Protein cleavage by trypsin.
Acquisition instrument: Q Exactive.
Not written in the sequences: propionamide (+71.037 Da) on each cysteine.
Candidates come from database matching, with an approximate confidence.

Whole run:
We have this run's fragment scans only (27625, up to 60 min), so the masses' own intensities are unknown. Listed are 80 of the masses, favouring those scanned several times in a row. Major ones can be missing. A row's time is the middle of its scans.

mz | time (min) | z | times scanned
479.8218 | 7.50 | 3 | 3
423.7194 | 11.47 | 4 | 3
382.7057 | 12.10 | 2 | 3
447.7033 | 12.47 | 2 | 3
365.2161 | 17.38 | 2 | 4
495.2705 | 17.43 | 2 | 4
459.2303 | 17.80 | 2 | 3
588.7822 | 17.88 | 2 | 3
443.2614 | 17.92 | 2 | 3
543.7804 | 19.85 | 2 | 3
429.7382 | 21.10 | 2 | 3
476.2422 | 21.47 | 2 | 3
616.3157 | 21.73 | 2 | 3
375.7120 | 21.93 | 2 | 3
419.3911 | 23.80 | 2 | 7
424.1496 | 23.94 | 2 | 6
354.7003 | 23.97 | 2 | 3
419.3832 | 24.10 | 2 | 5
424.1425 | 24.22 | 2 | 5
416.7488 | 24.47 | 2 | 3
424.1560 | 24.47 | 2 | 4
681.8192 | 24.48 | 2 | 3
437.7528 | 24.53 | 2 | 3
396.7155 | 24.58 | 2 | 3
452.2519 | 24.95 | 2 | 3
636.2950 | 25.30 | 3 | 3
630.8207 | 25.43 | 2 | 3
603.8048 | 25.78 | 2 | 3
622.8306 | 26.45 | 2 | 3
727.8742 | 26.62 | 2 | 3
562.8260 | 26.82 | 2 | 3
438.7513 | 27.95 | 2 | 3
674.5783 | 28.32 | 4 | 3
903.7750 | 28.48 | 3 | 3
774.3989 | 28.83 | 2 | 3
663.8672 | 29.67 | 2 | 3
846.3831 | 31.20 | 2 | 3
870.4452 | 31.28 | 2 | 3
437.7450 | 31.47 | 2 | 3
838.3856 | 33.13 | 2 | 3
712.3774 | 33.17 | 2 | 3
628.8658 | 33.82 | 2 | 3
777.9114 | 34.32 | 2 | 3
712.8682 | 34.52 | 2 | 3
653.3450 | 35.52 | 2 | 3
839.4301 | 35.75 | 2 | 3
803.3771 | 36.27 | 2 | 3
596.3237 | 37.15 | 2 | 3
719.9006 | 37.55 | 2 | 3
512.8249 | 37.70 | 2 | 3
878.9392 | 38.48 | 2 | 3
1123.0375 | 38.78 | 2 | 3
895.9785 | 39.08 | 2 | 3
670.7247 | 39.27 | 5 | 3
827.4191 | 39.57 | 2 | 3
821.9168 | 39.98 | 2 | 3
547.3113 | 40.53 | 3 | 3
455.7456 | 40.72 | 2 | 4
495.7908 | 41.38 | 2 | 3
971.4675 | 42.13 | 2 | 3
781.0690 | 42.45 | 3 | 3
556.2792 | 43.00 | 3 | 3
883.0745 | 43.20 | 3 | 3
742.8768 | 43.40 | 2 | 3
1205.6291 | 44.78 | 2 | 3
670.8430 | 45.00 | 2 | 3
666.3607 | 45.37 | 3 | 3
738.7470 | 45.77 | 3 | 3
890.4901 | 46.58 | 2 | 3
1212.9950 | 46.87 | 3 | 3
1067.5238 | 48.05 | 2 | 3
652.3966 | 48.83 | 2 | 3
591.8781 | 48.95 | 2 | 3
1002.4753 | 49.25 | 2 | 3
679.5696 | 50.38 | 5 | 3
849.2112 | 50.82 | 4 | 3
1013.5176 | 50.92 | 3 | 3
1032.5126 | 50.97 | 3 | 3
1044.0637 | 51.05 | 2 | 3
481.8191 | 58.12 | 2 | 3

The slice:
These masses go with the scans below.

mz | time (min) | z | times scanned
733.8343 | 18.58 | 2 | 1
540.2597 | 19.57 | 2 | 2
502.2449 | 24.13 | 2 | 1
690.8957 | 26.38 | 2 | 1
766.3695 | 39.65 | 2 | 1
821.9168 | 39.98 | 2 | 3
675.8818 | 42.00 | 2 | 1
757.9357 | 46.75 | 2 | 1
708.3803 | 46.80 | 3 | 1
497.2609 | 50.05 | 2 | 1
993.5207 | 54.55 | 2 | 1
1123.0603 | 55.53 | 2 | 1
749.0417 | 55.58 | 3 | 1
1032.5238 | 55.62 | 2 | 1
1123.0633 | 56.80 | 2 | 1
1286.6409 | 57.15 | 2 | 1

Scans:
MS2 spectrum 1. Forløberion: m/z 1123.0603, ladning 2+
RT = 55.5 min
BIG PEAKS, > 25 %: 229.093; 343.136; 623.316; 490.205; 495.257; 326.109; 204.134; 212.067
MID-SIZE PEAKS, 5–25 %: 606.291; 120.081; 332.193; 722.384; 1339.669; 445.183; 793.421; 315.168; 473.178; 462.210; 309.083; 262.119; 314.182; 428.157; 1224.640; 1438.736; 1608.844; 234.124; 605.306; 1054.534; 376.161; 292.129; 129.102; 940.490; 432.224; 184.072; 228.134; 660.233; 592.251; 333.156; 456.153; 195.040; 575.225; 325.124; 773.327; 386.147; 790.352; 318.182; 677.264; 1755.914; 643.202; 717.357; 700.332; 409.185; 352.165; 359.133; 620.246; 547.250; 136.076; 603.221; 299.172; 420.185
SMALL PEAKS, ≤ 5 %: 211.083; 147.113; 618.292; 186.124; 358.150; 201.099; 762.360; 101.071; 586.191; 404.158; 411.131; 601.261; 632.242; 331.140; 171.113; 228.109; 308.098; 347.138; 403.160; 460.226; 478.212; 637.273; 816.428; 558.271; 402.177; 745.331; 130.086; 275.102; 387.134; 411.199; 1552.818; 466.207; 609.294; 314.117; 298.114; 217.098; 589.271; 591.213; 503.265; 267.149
Ion assignments:
101.071 → immonium Q
120.081 → immonium F
129.102 → y1-H2O+
130.086 → y1-NH3+
136.076 → immonium Y
147.113 → y1+
171.113 → internal-GL
186.124 → y2-H2O+
201.099 → a2+
204.134 → y2+
211.083 → b2-H2O+
212.067 → b2-NH3+
228.134 → internal-LN
229.093 → b2+
234.124 → internal-NF-CO
262.119 → internal-NF
292.129 → internal-QY
299.172 → internal-AVQ
314.182 → y3-H2O+
315.168 → y3-NH3+
318.182 → internal-FGL
325.124 → b3-H2O+
326.109 → b3-NH3+
332.193 → y3+
333.156 → internal-NFA
343.136 → b3+
352.165 → internal-FFG
376.161 → internal-NNF
409.185 → internal-NFF
420.185 → internal-QYQ
432.224 → internal-GLNF
462.210 → a4+
466.207 → internal-NFFG
473.178 → b4-NH3+
490.205 → b4+
495.257 → y4+
606.291 → y5-NH3+
620.246 → b5-NH3+
623.316 → y5+
637.273 → b5+
677.264 → b6-NH3+
722.384 → y6+
790.352 → b7-NH3+
793.421 → y7+
940.490 → y8+
1054.534 → y9+
1224.640 → y11+
1339.669 → y12+
1438.736 → y13+
1608.844 → y15+
1755.914 → y16+
Match: NNNFFGLVDGLNFAVQYQGK
Match confidence: 99%

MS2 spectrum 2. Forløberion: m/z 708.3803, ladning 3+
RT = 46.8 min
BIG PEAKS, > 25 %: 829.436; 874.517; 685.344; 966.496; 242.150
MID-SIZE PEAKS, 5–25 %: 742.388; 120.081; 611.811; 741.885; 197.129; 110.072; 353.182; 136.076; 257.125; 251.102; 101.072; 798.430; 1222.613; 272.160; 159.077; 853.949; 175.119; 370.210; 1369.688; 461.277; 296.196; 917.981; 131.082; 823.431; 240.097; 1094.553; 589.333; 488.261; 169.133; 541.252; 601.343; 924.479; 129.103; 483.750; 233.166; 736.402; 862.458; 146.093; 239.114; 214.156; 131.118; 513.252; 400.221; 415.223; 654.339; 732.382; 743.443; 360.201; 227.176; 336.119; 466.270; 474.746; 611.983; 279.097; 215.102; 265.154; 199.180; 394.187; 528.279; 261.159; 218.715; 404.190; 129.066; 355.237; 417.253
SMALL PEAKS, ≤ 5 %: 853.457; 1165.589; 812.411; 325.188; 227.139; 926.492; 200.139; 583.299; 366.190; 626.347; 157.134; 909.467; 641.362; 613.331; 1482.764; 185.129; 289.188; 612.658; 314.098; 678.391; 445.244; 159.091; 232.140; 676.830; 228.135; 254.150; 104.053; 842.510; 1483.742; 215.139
Ion assignments:
101.072 → immonium Q
104.053 → immonium M
110.072 → immonium H
120.081 → immonium F
129.066 → internal-GA
131.082 → a2+
157.134 → internal-AI-CO
159.077 → b2+
175.119 → y1+
185.129 → internal-AI
199.180 → internal-LL-CO
214.156 → internal-IQ-CO
227.176 → internal-LL
232.140 → y2+
233.166 → internal-LF-CO
242.150 → internal-IQ
254.150 → b3-H2O+
257.125 → internal-QQ
261.159 → internal-LF
272.160 → b3+
355.237 → internal-QLL
360.201 → y3+
370.210 → internal-IQQ
400.221 → b4+
404.190 → internal-FGAQ
415.223 → y7++
483.750 → y8++
488.261 → y4+
528.279 → b5+
583.299 → y10++
601.343 → y5+
611.811 → y11++
641.362 → b6+
676.830 → y12-NH3++
685.344 → y12++
732.382 → y6+
741.885 → y13++
742.388 → y13++ iso1
798.430 → y14++
812.411 → y7-NH3+
829.436 → y7+
853.949 → y15-NH3++
862.458 → y15++
917.981 → y16-NH3++
926.492 → y16++
966.496 → y8+
1094.553 → y9+
1165.589 → y10+
1222.613 → y11+
1369.688 → y12+
1482.764 → y13+
Match: SAIQQLLFGAQHPMLQQGR
Match confidence: 99%

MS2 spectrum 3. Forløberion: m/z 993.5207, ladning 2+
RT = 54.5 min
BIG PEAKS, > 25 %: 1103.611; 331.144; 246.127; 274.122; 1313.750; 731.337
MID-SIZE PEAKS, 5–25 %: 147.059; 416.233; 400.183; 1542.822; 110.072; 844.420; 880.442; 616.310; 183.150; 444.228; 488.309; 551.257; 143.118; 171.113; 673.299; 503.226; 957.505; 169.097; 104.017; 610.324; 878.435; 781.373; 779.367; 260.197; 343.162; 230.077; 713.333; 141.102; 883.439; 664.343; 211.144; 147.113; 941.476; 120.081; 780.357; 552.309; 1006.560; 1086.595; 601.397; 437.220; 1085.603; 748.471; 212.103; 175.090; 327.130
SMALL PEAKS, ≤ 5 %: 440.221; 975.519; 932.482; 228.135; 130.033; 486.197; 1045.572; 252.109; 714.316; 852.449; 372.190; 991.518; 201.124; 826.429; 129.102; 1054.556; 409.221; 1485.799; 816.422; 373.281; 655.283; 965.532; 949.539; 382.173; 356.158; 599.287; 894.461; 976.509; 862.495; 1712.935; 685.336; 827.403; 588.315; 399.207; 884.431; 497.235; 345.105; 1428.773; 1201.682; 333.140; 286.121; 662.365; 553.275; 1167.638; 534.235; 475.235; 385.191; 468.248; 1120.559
Ion assignments:
120.081 → immonium F
129.102 → y1-H2O+
143.118 → internal-GI-CO
147.059 → a1+
147.113 → y1+
171.113 → internal-GI
183.150 → internal-PI-CO
211.144 → internal-PI
228.135 → internal-GIG
230.077 → internal-GGD
246.127 → a2+
260.197 → y2+
274.122 → b2+
327.130 → internal-GGDP
331.144 → b3+
343.162 → internal-IGGD
356.158 → internal-PGSN
373.281 → y3+
416.233 → a4+
444.228 → b4+
488.309 → y4+
503.226 → internal-PGSNF
552.309 → y10++
601.397 → y5+
616.310 → internal-PGSNFI
655.283 → b7-H2O+
673.299 → b7+
748.471 → y6+
883.439 → b9+
949.539 → y8+
1006.560 → y9+
1085.603 → y10-H2O+
1086.595 → y10-NH3+
1103.611 → y10+
1313.750 → y12+
1428.773 → y13+
1485.799 → y14+
1542.822 → y15+
1712.935 → y17+
Match: CVGIGGDPIPGSNFIDILK
Match confidence: 99%

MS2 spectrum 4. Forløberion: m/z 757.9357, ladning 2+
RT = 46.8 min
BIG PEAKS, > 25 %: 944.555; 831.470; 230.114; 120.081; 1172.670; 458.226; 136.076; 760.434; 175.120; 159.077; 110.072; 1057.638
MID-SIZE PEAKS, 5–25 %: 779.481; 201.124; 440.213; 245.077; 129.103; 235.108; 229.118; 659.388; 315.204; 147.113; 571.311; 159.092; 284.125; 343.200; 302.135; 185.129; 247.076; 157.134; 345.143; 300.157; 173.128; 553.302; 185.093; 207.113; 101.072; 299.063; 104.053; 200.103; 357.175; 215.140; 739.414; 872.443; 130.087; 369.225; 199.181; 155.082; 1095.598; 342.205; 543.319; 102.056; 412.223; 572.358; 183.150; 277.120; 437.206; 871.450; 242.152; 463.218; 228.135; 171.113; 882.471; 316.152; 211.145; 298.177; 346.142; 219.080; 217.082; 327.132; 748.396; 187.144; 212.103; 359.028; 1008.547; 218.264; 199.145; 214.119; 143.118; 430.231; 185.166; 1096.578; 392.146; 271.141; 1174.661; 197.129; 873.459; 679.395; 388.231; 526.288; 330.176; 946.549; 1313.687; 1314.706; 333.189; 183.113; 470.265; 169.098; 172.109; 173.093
Ion assignments:
159.077 → b2+
175.120 → y1+
212.103 → b3-H2O+
230.114 → b3+
242.152 → internal-GAI
300.157 → internal-AID
315.204 → a4+
342.205 → internal-IDI
343.200 → b4+
357.175 → internal-GAID
388.231 → y3+
430.231 → a5+
440.213 → b5-H2O+
458.226 → b5+
543.319 → a6+
553.302 → b6-H2O+
571.311 → b6+
572.358 → y5+
659.388 → y6+
760.434 → y7+
831.470 → y8+
944.555 → y9+
1057.638 → y10+
1172.670 → y11+
Match: TGAIDIIATSALNVR
Match confidence: 99%

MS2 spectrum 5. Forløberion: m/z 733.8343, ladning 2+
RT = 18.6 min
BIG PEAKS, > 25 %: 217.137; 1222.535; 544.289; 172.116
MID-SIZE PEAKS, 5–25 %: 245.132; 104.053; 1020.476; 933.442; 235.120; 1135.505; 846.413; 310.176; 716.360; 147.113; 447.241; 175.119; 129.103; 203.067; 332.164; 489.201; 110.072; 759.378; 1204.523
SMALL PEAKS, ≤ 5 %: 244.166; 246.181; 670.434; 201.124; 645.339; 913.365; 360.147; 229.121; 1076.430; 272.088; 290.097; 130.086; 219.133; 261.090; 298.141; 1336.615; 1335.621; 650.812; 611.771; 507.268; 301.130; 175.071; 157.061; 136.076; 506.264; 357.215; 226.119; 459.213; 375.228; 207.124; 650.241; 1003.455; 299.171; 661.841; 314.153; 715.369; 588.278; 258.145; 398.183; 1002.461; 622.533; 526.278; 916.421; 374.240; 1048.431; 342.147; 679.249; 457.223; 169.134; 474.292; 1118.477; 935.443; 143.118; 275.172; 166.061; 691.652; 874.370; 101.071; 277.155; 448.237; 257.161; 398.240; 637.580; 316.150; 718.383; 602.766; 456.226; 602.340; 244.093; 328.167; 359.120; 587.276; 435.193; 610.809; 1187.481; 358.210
Ion assignments: -
Match: unassigned

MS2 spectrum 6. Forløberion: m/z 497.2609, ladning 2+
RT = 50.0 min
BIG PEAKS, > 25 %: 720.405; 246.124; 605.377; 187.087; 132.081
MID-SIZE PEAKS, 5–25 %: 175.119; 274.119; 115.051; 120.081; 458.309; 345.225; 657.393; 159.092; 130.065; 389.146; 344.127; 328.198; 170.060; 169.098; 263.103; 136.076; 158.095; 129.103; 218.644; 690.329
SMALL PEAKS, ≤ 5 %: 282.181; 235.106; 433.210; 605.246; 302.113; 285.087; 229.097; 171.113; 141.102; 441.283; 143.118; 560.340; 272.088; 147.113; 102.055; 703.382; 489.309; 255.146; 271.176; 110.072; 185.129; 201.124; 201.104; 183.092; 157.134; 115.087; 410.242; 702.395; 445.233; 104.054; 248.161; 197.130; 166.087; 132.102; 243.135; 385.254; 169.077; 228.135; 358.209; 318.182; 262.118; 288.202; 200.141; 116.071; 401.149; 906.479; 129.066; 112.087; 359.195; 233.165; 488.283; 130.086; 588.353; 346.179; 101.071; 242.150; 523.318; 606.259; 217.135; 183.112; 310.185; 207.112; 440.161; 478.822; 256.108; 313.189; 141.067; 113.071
Ion assignments:
112.087 → immonium R-NH3
120.081 → immonium F
143.118 → internal-LG-CO
158.095 → y1-NH3+
159.092 → immonium W
171.113 → internal-LG
175.119 → y1+
235.106 → internal-DF-CO
246.124 → a2+
256.108 → b2-H2O+
263.103 → internal-DF
271.176 → y2-NH3+
274.119 → b2+
288.202 → y2+
302.113 → internal-WD
318.182 → internal-FLG
328.198 → y3-NH3+
345.225 → y3+
389.146 → b3+
433.210 → internal-DFLG
441.283 → y4-NH3+
445.233 → y7-NH3++
458.309 → y4+
588.353 → y5-NH3+
605.377 → y5+
702.395 → y6-H2O+
703.382 → y6-NH3+
720.405 → y6+
906.479 → y7+
Match: SWDFLGLR
Match confidence: 99%

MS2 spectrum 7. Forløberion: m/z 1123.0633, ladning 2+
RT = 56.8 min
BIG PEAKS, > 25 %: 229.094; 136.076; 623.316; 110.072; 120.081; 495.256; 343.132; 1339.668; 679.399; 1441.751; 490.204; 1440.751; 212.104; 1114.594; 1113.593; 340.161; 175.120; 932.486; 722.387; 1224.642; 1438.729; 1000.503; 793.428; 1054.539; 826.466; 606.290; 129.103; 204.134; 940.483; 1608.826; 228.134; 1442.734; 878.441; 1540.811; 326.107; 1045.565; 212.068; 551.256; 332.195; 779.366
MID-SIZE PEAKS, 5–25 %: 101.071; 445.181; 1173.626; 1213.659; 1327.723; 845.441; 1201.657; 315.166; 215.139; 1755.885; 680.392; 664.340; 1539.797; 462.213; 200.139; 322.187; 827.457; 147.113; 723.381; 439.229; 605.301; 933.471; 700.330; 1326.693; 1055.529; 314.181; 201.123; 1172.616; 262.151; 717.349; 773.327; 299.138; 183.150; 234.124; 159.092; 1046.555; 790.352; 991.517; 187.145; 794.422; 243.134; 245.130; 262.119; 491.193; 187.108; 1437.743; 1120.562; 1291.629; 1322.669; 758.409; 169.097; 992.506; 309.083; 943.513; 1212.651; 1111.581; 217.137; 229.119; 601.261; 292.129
Same precursor as scan 1. Shared peaks include that scan's y7+, y8+, y9+, y11+, y12+, y13+, y15+ and y16+.
Ion assignments:
101.071 → immonium Q
120.081 → immonium F
129.103 → y1-H2O+
136.076 → immonium Y
147.113 → y1+
187.108 → y2-NH3+
204.134 → y2+
212.068 → b2-NH3+
229.094 → b2+
314.181 → y3-H2O+
315.166 → y3-NH3+
326.107 → b3-NH3+
332.195 → y3+
343.132 → b3+
490.204 → b4+
495.256 → y4+
606.290 → y5-NH3+
623.316 → y5+
722.387 → y6+
790.352 → b7-NH3+
793.428 → y7+
878.441 → y16++
940.483 → y8+
1000.503 → y18-NH3++
1054.539 → y9+
1224.642 → y11+
1339.668 → y12+
1438.729 → y13+
1608.826 → y15+
1755.885 → y16+
Match: NNNFFGLVDGLNFAVQYQGK
Match confidence: 99%

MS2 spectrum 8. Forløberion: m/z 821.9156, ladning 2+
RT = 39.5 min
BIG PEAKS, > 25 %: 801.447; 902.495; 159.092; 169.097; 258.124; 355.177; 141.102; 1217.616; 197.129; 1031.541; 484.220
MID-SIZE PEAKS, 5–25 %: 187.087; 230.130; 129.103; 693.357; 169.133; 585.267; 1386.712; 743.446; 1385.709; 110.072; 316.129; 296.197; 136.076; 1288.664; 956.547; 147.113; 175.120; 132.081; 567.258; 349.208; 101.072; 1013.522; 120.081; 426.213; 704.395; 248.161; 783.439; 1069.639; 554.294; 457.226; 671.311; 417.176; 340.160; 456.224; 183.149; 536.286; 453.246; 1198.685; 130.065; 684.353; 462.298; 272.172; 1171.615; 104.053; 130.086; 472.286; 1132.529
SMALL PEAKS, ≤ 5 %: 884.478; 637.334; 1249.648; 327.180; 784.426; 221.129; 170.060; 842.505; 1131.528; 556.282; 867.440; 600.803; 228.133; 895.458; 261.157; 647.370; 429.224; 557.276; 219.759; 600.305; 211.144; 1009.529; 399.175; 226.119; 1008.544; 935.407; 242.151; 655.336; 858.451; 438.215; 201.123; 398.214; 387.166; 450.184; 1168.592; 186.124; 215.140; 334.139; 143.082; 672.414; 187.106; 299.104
Ion assignments:
101.072 → immonium Q
129.103 → y1-H2O+
130.086 → y1-NH3+
141.102 → internal-PA-CO
147.113 → y1+
159.092 → immonium W
169.097 → internal-PA
197.129 → internal-LT-H2O
215.140 → internal-LT
230.130 → a2+
242.151 → internal-QL
248.161 → y2+
258.124 → b2+
316.129 → internal-WE
327.180 → a3+
340.160 → internal-PGGQ
349.208 → y3+
355.177 → b3+
387.166 → internal-AWE
417.176 → internal-WET
426.213 → b4+
453.246 → internal-PGGQL
462.298 → y4+
484.220 → internal-PAWE
554.294 → internal-PGGQLT
585.267 → internal-PAWET
600.305 → y11-H2O++
600.803 → y11-NH3++
647.370 → y6+
684.353 → y13-H2O++
693.357 → y13++
704.395 → y7+
783.439 → y8-H2O+
784.426 → y8-NH3+
801.447 → y8+
884.478 → y9-H2O+
902.495 → y9+
1013.522 → y10-H2O+
1031.541 → y10+
1217.616 → y11+
1288.664 → y12+
1385.709 → y13+
1386.712 → y13+ iso1
Match: AWPAWETPGGQLTTK
Match confidence: 99%

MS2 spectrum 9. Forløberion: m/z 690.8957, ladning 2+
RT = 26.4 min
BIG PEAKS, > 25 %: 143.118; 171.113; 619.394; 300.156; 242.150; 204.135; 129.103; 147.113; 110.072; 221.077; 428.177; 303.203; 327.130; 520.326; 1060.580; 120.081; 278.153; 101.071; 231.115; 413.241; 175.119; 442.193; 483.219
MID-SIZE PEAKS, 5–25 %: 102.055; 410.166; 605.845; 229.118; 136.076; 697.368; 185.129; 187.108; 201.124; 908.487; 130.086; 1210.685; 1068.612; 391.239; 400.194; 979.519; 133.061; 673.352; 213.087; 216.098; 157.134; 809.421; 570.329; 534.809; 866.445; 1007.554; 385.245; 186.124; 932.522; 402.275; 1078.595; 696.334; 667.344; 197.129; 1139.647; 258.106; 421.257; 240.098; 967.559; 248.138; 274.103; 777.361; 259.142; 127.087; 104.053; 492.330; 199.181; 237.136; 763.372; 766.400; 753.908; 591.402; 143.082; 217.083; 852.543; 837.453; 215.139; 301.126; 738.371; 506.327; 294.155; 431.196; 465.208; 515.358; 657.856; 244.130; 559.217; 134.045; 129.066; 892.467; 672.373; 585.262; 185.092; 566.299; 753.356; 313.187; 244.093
Ion assignments:
110.072 → immonium H
129.103 → y1-H2O+
130.086 → y1-NH3+
143.118 → a2+
147.113 → y1+
171.113 → b2+
186.124 → y2-H2O+
187.108 → y2-NH3+
204.135 → y2+
242.150 → b3+
244.130 → internal-AAT
303.203 → y3+
313.187 → b4+
385.245 → y4-NH3+
402.275 → y4+
515.358 → y5+
534.809 → y10++
570.329 → y11++
605.845 → y12++
753.356 → b8+
852.543 → y8+
866.445 → b9+
967.559 → y9+
979.519 → b10+
1060.580 → b11-H2O+
1068.612 → y10+
1078.595 → b11+
1139.647 → y11+
1210.685 → y12+
Match: AVAATDSHLLVVGK
Match confidence: 99%

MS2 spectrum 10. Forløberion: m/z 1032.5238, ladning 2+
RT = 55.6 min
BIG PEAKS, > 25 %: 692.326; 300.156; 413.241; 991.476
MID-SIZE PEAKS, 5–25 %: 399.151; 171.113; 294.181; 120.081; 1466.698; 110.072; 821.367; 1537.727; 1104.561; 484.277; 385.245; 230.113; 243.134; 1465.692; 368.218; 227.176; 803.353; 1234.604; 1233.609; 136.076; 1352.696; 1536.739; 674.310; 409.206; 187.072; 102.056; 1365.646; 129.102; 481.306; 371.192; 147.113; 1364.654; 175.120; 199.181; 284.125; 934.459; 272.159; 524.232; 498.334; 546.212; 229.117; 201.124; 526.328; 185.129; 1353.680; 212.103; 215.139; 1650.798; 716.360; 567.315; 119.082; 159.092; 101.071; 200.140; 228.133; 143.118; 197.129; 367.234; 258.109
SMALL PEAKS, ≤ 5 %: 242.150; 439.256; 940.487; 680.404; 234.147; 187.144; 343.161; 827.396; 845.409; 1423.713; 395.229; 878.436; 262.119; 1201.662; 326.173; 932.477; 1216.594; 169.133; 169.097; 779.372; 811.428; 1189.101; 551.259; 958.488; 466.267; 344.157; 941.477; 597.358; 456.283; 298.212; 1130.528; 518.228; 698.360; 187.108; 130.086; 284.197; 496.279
Ion assignments:
102.056 → immonium E
120.081 → immonium F
129.102 → y1-H2O+
130.086 → y1-NH3+
143.118 → a2+
147.113 → y1+
169.097 → internal-PA
171.113 → b2+
185.129 → internal-LA
187.072 → internal-GE
199.181 → internal-LL-CO
215.139 → internal-EL-CO
227.176 → internal-LL
243.134 → internal-EL
272.159 → a3+
284.125 → internal-PAD
284.197 → internal-LGL
294.181 → y2+
298.212 → internal-LLA
300.156 → b3+
385.245 → a4+
395.229 → b4-H2O+
399.151 → internal-PADD
409.206 → y3+
413.241 → b4+
524.232 → y4+
526.328 → b5+
597.358 → b6+
674.310 → y6-H2O+
680.404 → b7-H2O+
692.326 → y6+
803.353 → y7-H2O+
811.428 → b8-H2O+
821.367 → y7+
934.459 → y8+
940.487 → b9-H2O+
958.488 → b9+
991.476 → y9+
1104.561 → y10+
1216.594 → y11-NH3+
1233.609 → y11+
1234.604 → y11+ iso1
1352.696 → b13-H2O+
1364.654 → y12+
1365.646 → y12+ iso1
1465.692 → y13+
1466.698 → y13+ iso1
1536.739 → y14+
Match: LGELLATMELGLEPADDFK with an M+2 precursor
Match confidence: 99%

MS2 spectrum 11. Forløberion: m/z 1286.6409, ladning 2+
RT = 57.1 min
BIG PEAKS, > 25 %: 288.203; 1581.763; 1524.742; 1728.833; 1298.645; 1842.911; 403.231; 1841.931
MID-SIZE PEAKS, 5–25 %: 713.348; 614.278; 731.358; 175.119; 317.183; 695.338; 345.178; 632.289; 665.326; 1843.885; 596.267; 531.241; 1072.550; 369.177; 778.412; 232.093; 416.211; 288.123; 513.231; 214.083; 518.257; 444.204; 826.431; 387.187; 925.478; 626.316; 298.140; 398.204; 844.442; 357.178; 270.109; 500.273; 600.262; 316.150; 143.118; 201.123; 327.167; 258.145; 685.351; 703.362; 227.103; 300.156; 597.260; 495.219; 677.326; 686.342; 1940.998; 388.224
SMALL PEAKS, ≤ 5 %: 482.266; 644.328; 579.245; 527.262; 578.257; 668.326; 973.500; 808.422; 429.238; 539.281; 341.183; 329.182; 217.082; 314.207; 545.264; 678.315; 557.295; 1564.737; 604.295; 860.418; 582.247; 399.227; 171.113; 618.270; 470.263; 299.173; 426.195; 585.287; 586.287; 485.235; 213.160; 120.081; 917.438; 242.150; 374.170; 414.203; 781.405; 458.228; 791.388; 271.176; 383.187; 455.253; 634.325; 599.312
Ion assignments:
120.081 → immonium F
143.118 → internal-GI-CO
171.113 → internal-GI
175.119 → y1+
201.123 → internal-TV
213.160 → internal-VL
214.083 → b3-H2O+
217.082 → internal-DT
227.103 → internal-PE
232.093 → b3+
242.150 → internal-GIA
258.145 → internal-SGI
271.176 → y2-NH3+
288.203 → y2+
298.140 → internal-DTV-H2O
300.156 → internal-IAD
314.207 → internal-TVL
316.150 → internal-DTV
317.183 → a4+
327.167 → b4-H2O+
329.182 → internal-SGIA
345.178 → b4+
357.178 → internal-GIAD
374.170 → internal-PEF
387.187 → internal-ADTV
398.204 → b5-H2O+
403.231 → y3+
416.211 → b5+
429.238 → internal-DTVL
513.231 → b6-H2O+
518.257 → y4+
531.241 → b6+
604.295 → a7+
614.278 → b7-H2O+
632.289 → b7+
634.325 → internal-PEFFL
665.326 → y5+
703.362 → a8+
713.348 → b8-H2O+
731.358 → b8+
778.412 → y6+
791.388 → y13++
826.431 → b9-H2O+
844.442 → b9+
925.478 → y7+
973.500 → b10-H2O+
1072.550 → y8+
1298.645 → y10+
1524.742 → y12+
1564.737 → y13-NH3+
1581.763 → y13+
1728.833 → y14+
1841.931 → y15+
1940.998 → y16+
Match: SSGIADTVLFGPEPEFFLFDDIR
Match confidence: 99%

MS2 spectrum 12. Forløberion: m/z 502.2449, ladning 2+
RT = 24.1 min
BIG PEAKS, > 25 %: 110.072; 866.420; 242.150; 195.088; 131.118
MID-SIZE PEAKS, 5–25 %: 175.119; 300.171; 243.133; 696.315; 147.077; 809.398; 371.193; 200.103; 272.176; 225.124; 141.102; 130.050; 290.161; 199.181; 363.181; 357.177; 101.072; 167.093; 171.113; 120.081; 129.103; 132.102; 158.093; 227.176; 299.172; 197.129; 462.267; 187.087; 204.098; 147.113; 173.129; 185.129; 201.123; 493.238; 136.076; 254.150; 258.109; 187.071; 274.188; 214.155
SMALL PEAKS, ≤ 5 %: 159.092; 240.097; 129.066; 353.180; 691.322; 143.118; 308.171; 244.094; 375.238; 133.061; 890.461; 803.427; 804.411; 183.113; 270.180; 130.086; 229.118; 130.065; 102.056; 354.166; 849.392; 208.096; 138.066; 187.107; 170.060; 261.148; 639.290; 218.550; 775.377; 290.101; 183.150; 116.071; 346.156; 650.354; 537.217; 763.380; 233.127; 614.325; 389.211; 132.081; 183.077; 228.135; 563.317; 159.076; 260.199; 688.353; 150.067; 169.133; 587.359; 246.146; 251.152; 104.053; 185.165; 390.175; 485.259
Ion assignments:
102.056 → immonium E
104.053 → immonium M
110.072 → immonium H
120.081 → immonium F
158.093 → y1-NH3+
167.093 → a2+
175.119 → y1+
195.088 → b2+
228.135 → internal-GLG
290.161 → b3-H2O+
308.171 → b3+
346.156 → y3-NH3+
363.181 → y3+
493.238 → precursor-H2O++
639.290 → y5+
696.315 → y6+
809.398 → y7+
849.392 → y8-NH3+
866.420 → y8+
Match: HGLGFEGMR
Match confidence: 99%

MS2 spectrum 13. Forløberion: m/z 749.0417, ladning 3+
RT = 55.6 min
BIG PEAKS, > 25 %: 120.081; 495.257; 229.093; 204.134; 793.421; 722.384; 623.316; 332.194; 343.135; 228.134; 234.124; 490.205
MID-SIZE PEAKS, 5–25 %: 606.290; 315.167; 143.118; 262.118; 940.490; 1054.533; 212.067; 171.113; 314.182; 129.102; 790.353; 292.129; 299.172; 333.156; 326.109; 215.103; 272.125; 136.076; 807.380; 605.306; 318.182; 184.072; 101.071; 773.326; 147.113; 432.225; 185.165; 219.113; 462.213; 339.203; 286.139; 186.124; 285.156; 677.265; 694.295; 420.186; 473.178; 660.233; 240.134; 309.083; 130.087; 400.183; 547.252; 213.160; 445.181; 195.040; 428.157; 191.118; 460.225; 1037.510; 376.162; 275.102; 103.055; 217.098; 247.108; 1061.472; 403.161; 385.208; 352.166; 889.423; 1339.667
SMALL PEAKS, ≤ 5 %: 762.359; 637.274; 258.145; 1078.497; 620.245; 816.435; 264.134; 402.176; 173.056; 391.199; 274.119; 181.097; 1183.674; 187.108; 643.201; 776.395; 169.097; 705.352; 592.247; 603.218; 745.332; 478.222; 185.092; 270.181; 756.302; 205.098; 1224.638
The same neutral mass as scan 1, in a different charge state and at about the same time. The peaks in common include that scan's y4+, y5+, y6+, y7+, y8+, y9+, y11+ and y12+.
Ion assignments:
101.071 → immonium Q
120.081 → immonium F
129.102 → y1-H2O+
130.087 → y1-NH3+
136.076 → immonium Y
143.118 → internal-GL-CO
147.113 → y1+
171.113 → internal-GL
173.056 → internal-DG
185.165 → internal-LV-CO
186.124 → y2-H2O+
187.108 → y2-NH3+
191.118 → internal-FA-CO
204.134 → y2+
205.098 → internal-FG
212.067 → b2-NH3+
213.160 → internal-LV
215.103 → internal-VD
219.113 → internal-FA
228.134 → internal-LN
229.093 → b2+
234.124 → internal-NF-CO
262.118 → internal-NF
264.134 → internal-QY-CO
270.181 → internal-GLV
272.125 → internal-VDG
285.156 → internal-GLN
286.139 → internal-DGL
292.129 → internal-QY
299.172 → internal-AVQ
314.182 → y3-H2O+
315.167 → y3-NH3+
318.182 → internal-FGL
326.109 → b3-NH3+
332.194 → y3+
333.156 → internal-NFA
343.135 → b3+
352.166 → internal-FFG
376.162 → internal-NNF
385.208 → internal-GLVD
391.199 → internal-VQY
400.183 → internal-DGLN
420.186 → internal-QYQ
432.225 → internal-GLNF
462.213 → a4+
473.178 → b4-NH3+
490.205 → b4+
495.257 → y4+
606.290 → y5-NH3+
620.245 → b5-NH3+
623.316 → y5+
637.274 → b5+
677.265 → b6-NH3+
694.295 → b6+
705.352 → y6-NH3+
722.384 → y6+
776.395 → y7-NH3+
790.353 → b7-NH3+
793.421 → y7+
807.380 → b7+
889.423 → b8-NH3+
940.490 → y8+
1037.510 → y9-NH3+
1054.533 → y9+
1061.472 → b10-NH3+
1078.497 → b10+
1224.638 → y11+
1339.667 → y12+
Match: NNNFFGLVDGLNFAVQYQGK
Match confidence: 99%

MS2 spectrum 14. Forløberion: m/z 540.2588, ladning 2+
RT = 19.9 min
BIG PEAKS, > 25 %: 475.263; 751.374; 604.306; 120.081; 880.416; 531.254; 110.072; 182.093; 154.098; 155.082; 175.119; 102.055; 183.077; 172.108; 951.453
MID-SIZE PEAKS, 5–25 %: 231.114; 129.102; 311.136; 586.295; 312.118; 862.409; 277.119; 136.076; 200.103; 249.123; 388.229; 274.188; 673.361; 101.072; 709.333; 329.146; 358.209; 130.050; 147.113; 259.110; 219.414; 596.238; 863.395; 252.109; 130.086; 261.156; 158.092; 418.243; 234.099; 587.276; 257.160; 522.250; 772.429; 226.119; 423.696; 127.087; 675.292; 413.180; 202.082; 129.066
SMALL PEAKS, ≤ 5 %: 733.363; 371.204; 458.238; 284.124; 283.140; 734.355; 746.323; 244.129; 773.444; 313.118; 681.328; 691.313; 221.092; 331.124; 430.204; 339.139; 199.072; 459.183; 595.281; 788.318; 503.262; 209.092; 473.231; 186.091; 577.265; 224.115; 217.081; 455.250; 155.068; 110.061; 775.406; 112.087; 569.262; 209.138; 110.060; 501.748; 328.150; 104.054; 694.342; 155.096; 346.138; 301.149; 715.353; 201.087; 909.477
Ion assignments:
101.072 → a1+
102.055 → immonium E
112.087 → immonium R-NH3
120.081 → immonium F
158.092 → y1-NH3+
172.108 → a2+
175.119 → y1+
182.093 → b2-H2O+
183.077 → b2-NH3+
199.072 → internal-ES-H2O
200.103 → b2+
201.087 → internal-AE
202.082 → internal-SN
217.081 → internal-ES
249.123 → internal-EF-CO
257.160 → y2-NH3+
259.110 → internal-EF-H2O
274.188 → y2+
277.119 → internal-EF
301.149 → a3+
311.136 → b3-H2O+
312.118 → b3-NH3+
329.146 → b3+
331.124 → internal-ESN
371.204 → y3-NH3+
388.229 → y3+
458.238 → y4-NH3+
459.183 → b4-NH3+
475.263 → y4+
531.254 → precursor-H2O++
586.295 → y5-H2O+
587.276 → y5-NH3+
604.306 → y5+
733.363 → y6-H2O+
751.374 → y6+
788.318 → b7-H2O+
862.409 → y7-H2O+
863.395 → y7-NH3+
880.416 → y7+
951.453 → y8+
Match: QAEFESNVR
Match confidence: 99%
Apparently also in the isolation window: GGHSGAEIHVGLGNANK/3 at m/z 539.94, with y1+ 147.113, b3+ 252.109, y2+ 261.156, b4+ 339.139, y5+ 503.262, y7+ 673.361, y8+ 772.429

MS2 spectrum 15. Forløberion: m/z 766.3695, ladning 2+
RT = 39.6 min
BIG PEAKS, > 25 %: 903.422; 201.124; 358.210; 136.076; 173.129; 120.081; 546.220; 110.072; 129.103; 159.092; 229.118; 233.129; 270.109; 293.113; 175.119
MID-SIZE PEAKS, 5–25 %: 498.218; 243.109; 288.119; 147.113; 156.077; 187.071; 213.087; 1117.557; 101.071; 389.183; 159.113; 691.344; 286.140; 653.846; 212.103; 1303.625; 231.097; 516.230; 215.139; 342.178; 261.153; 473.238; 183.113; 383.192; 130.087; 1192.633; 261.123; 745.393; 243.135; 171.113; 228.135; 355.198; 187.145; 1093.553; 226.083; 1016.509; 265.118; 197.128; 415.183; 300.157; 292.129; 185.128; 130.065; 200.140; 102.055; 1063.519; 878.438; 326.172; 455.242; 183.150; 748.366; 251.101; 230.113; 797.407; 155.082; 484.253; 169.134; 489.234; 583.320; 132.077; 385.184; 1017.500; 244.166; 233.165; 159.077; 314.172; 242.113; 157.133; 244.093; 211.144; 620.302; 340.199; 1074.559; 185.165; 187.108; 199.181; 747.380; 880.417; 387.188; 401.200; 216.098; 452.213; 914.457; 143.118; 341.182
Ion assignments:
102.055 → immonium E
120.081 → immonium F
129.103 → y1-H2O+
130.087 → y1-NH3+
147.113 → y1+
201.124 → a2+
229.118 → b2+
261.153 → y2+
270.109 → internal-GET-H2O
286.140 → b3+
288.119 → internal-GET
300.157 → internal-IGE
326.172 → internal-IPD
340.199 → y3-H2O+
341.182 → y3-NH3+
358.210 → y3+
387.188 → a4+
415.183 → b4+
452.213 → y8++
473.238 → y4+
498.218 → b5-H2O+
516.230 → b5+
546.220 → internal-PDAFD
620.302 → y5+
691.344 → y6+
903.422 → y8+
1016.509 → y9+
1117.557 → y10+
1303.625 → y12+
Match: DIGETIPDAFDPNK
Match confidence: 99%

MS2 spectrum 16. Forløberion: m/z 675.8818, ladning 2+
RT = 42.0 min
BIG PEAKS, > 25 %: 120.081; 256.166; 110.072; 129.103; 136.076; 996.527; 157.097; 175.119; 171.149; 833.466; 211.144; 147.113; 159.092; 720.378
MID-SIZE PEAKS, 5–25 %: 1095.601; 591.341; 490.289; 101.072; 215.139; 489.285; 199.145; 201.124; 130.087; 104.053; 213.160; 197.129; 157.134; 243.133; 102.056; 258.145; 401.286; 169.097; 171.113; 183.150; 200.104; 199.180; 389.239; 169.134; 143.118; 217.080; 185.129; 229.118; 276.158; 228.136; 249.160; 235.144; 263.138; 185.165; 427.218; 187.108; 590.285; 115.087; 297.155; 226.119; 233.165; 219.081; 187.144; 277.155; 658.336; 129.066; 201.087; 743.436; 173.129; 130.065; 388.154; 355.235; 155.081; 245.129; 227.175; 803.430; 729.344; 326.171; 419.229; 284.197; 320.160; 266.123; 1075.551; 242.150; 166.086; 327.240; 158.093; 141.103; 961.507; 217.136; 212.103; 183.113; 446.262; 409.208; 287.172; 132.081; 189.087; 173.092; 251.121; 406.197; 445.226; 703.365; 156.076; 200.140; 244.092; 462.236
Ion assignments:
102.056 → immonium E
129.103 → a2+
130.087 → y1-NH3+
136.076 → immonium Y
147.113 → y1+
157.097 → b2+
256.166 → b3+
258.145 → y2-H2O+
276.158 → y2+
327.240 → a4+
355.235 → b4+
389.239 → y3+
406.197 → internal-YLE
490.289 → y4+
591.341 → y5+
720.378 → y6+
833.466 → y7+
996.527 → y8+
1095.601 → y9+
Match: GVVVYLETTIEK
Match confidence: 99%

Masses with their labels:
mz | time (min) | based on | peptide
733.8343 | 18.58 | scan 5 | unknown
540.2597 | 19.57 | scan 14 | QAEFESNVR
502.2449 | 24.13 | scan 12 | HGLGFEGMR
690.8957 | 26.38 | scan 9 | AVAATDSHLLVVGK
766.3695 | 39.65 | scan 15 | DIGETIPDAFDPNK
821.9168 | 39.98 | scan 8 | AWPAWETPGGQLTTK
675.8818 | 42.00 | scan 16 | GVVVYLETTIEK
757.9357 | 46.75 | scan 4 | TGAIDIIATSALNVR
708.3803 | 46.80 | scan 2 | SAIQQLLFGAQHPMLQQGR
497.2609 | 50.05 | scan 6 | SWDFLGLR
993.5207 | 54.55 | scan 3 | CVGIGGDPIPGSNFIDILK
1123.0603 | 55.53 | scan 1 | NNNFFGLVDGLNFAVQYQGK
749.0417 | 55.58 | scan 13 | NNNFFGLVDGLNFAVQYQGK
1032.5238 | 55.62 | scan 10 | LGELLATMELGLEPADDFK with an M+2 precursor
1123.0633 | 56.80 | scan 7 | NNNFFGLVDGLNFAVQYQGK
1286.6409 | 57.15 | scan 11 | SSGIADTVLFGPEPEFFLFDDIR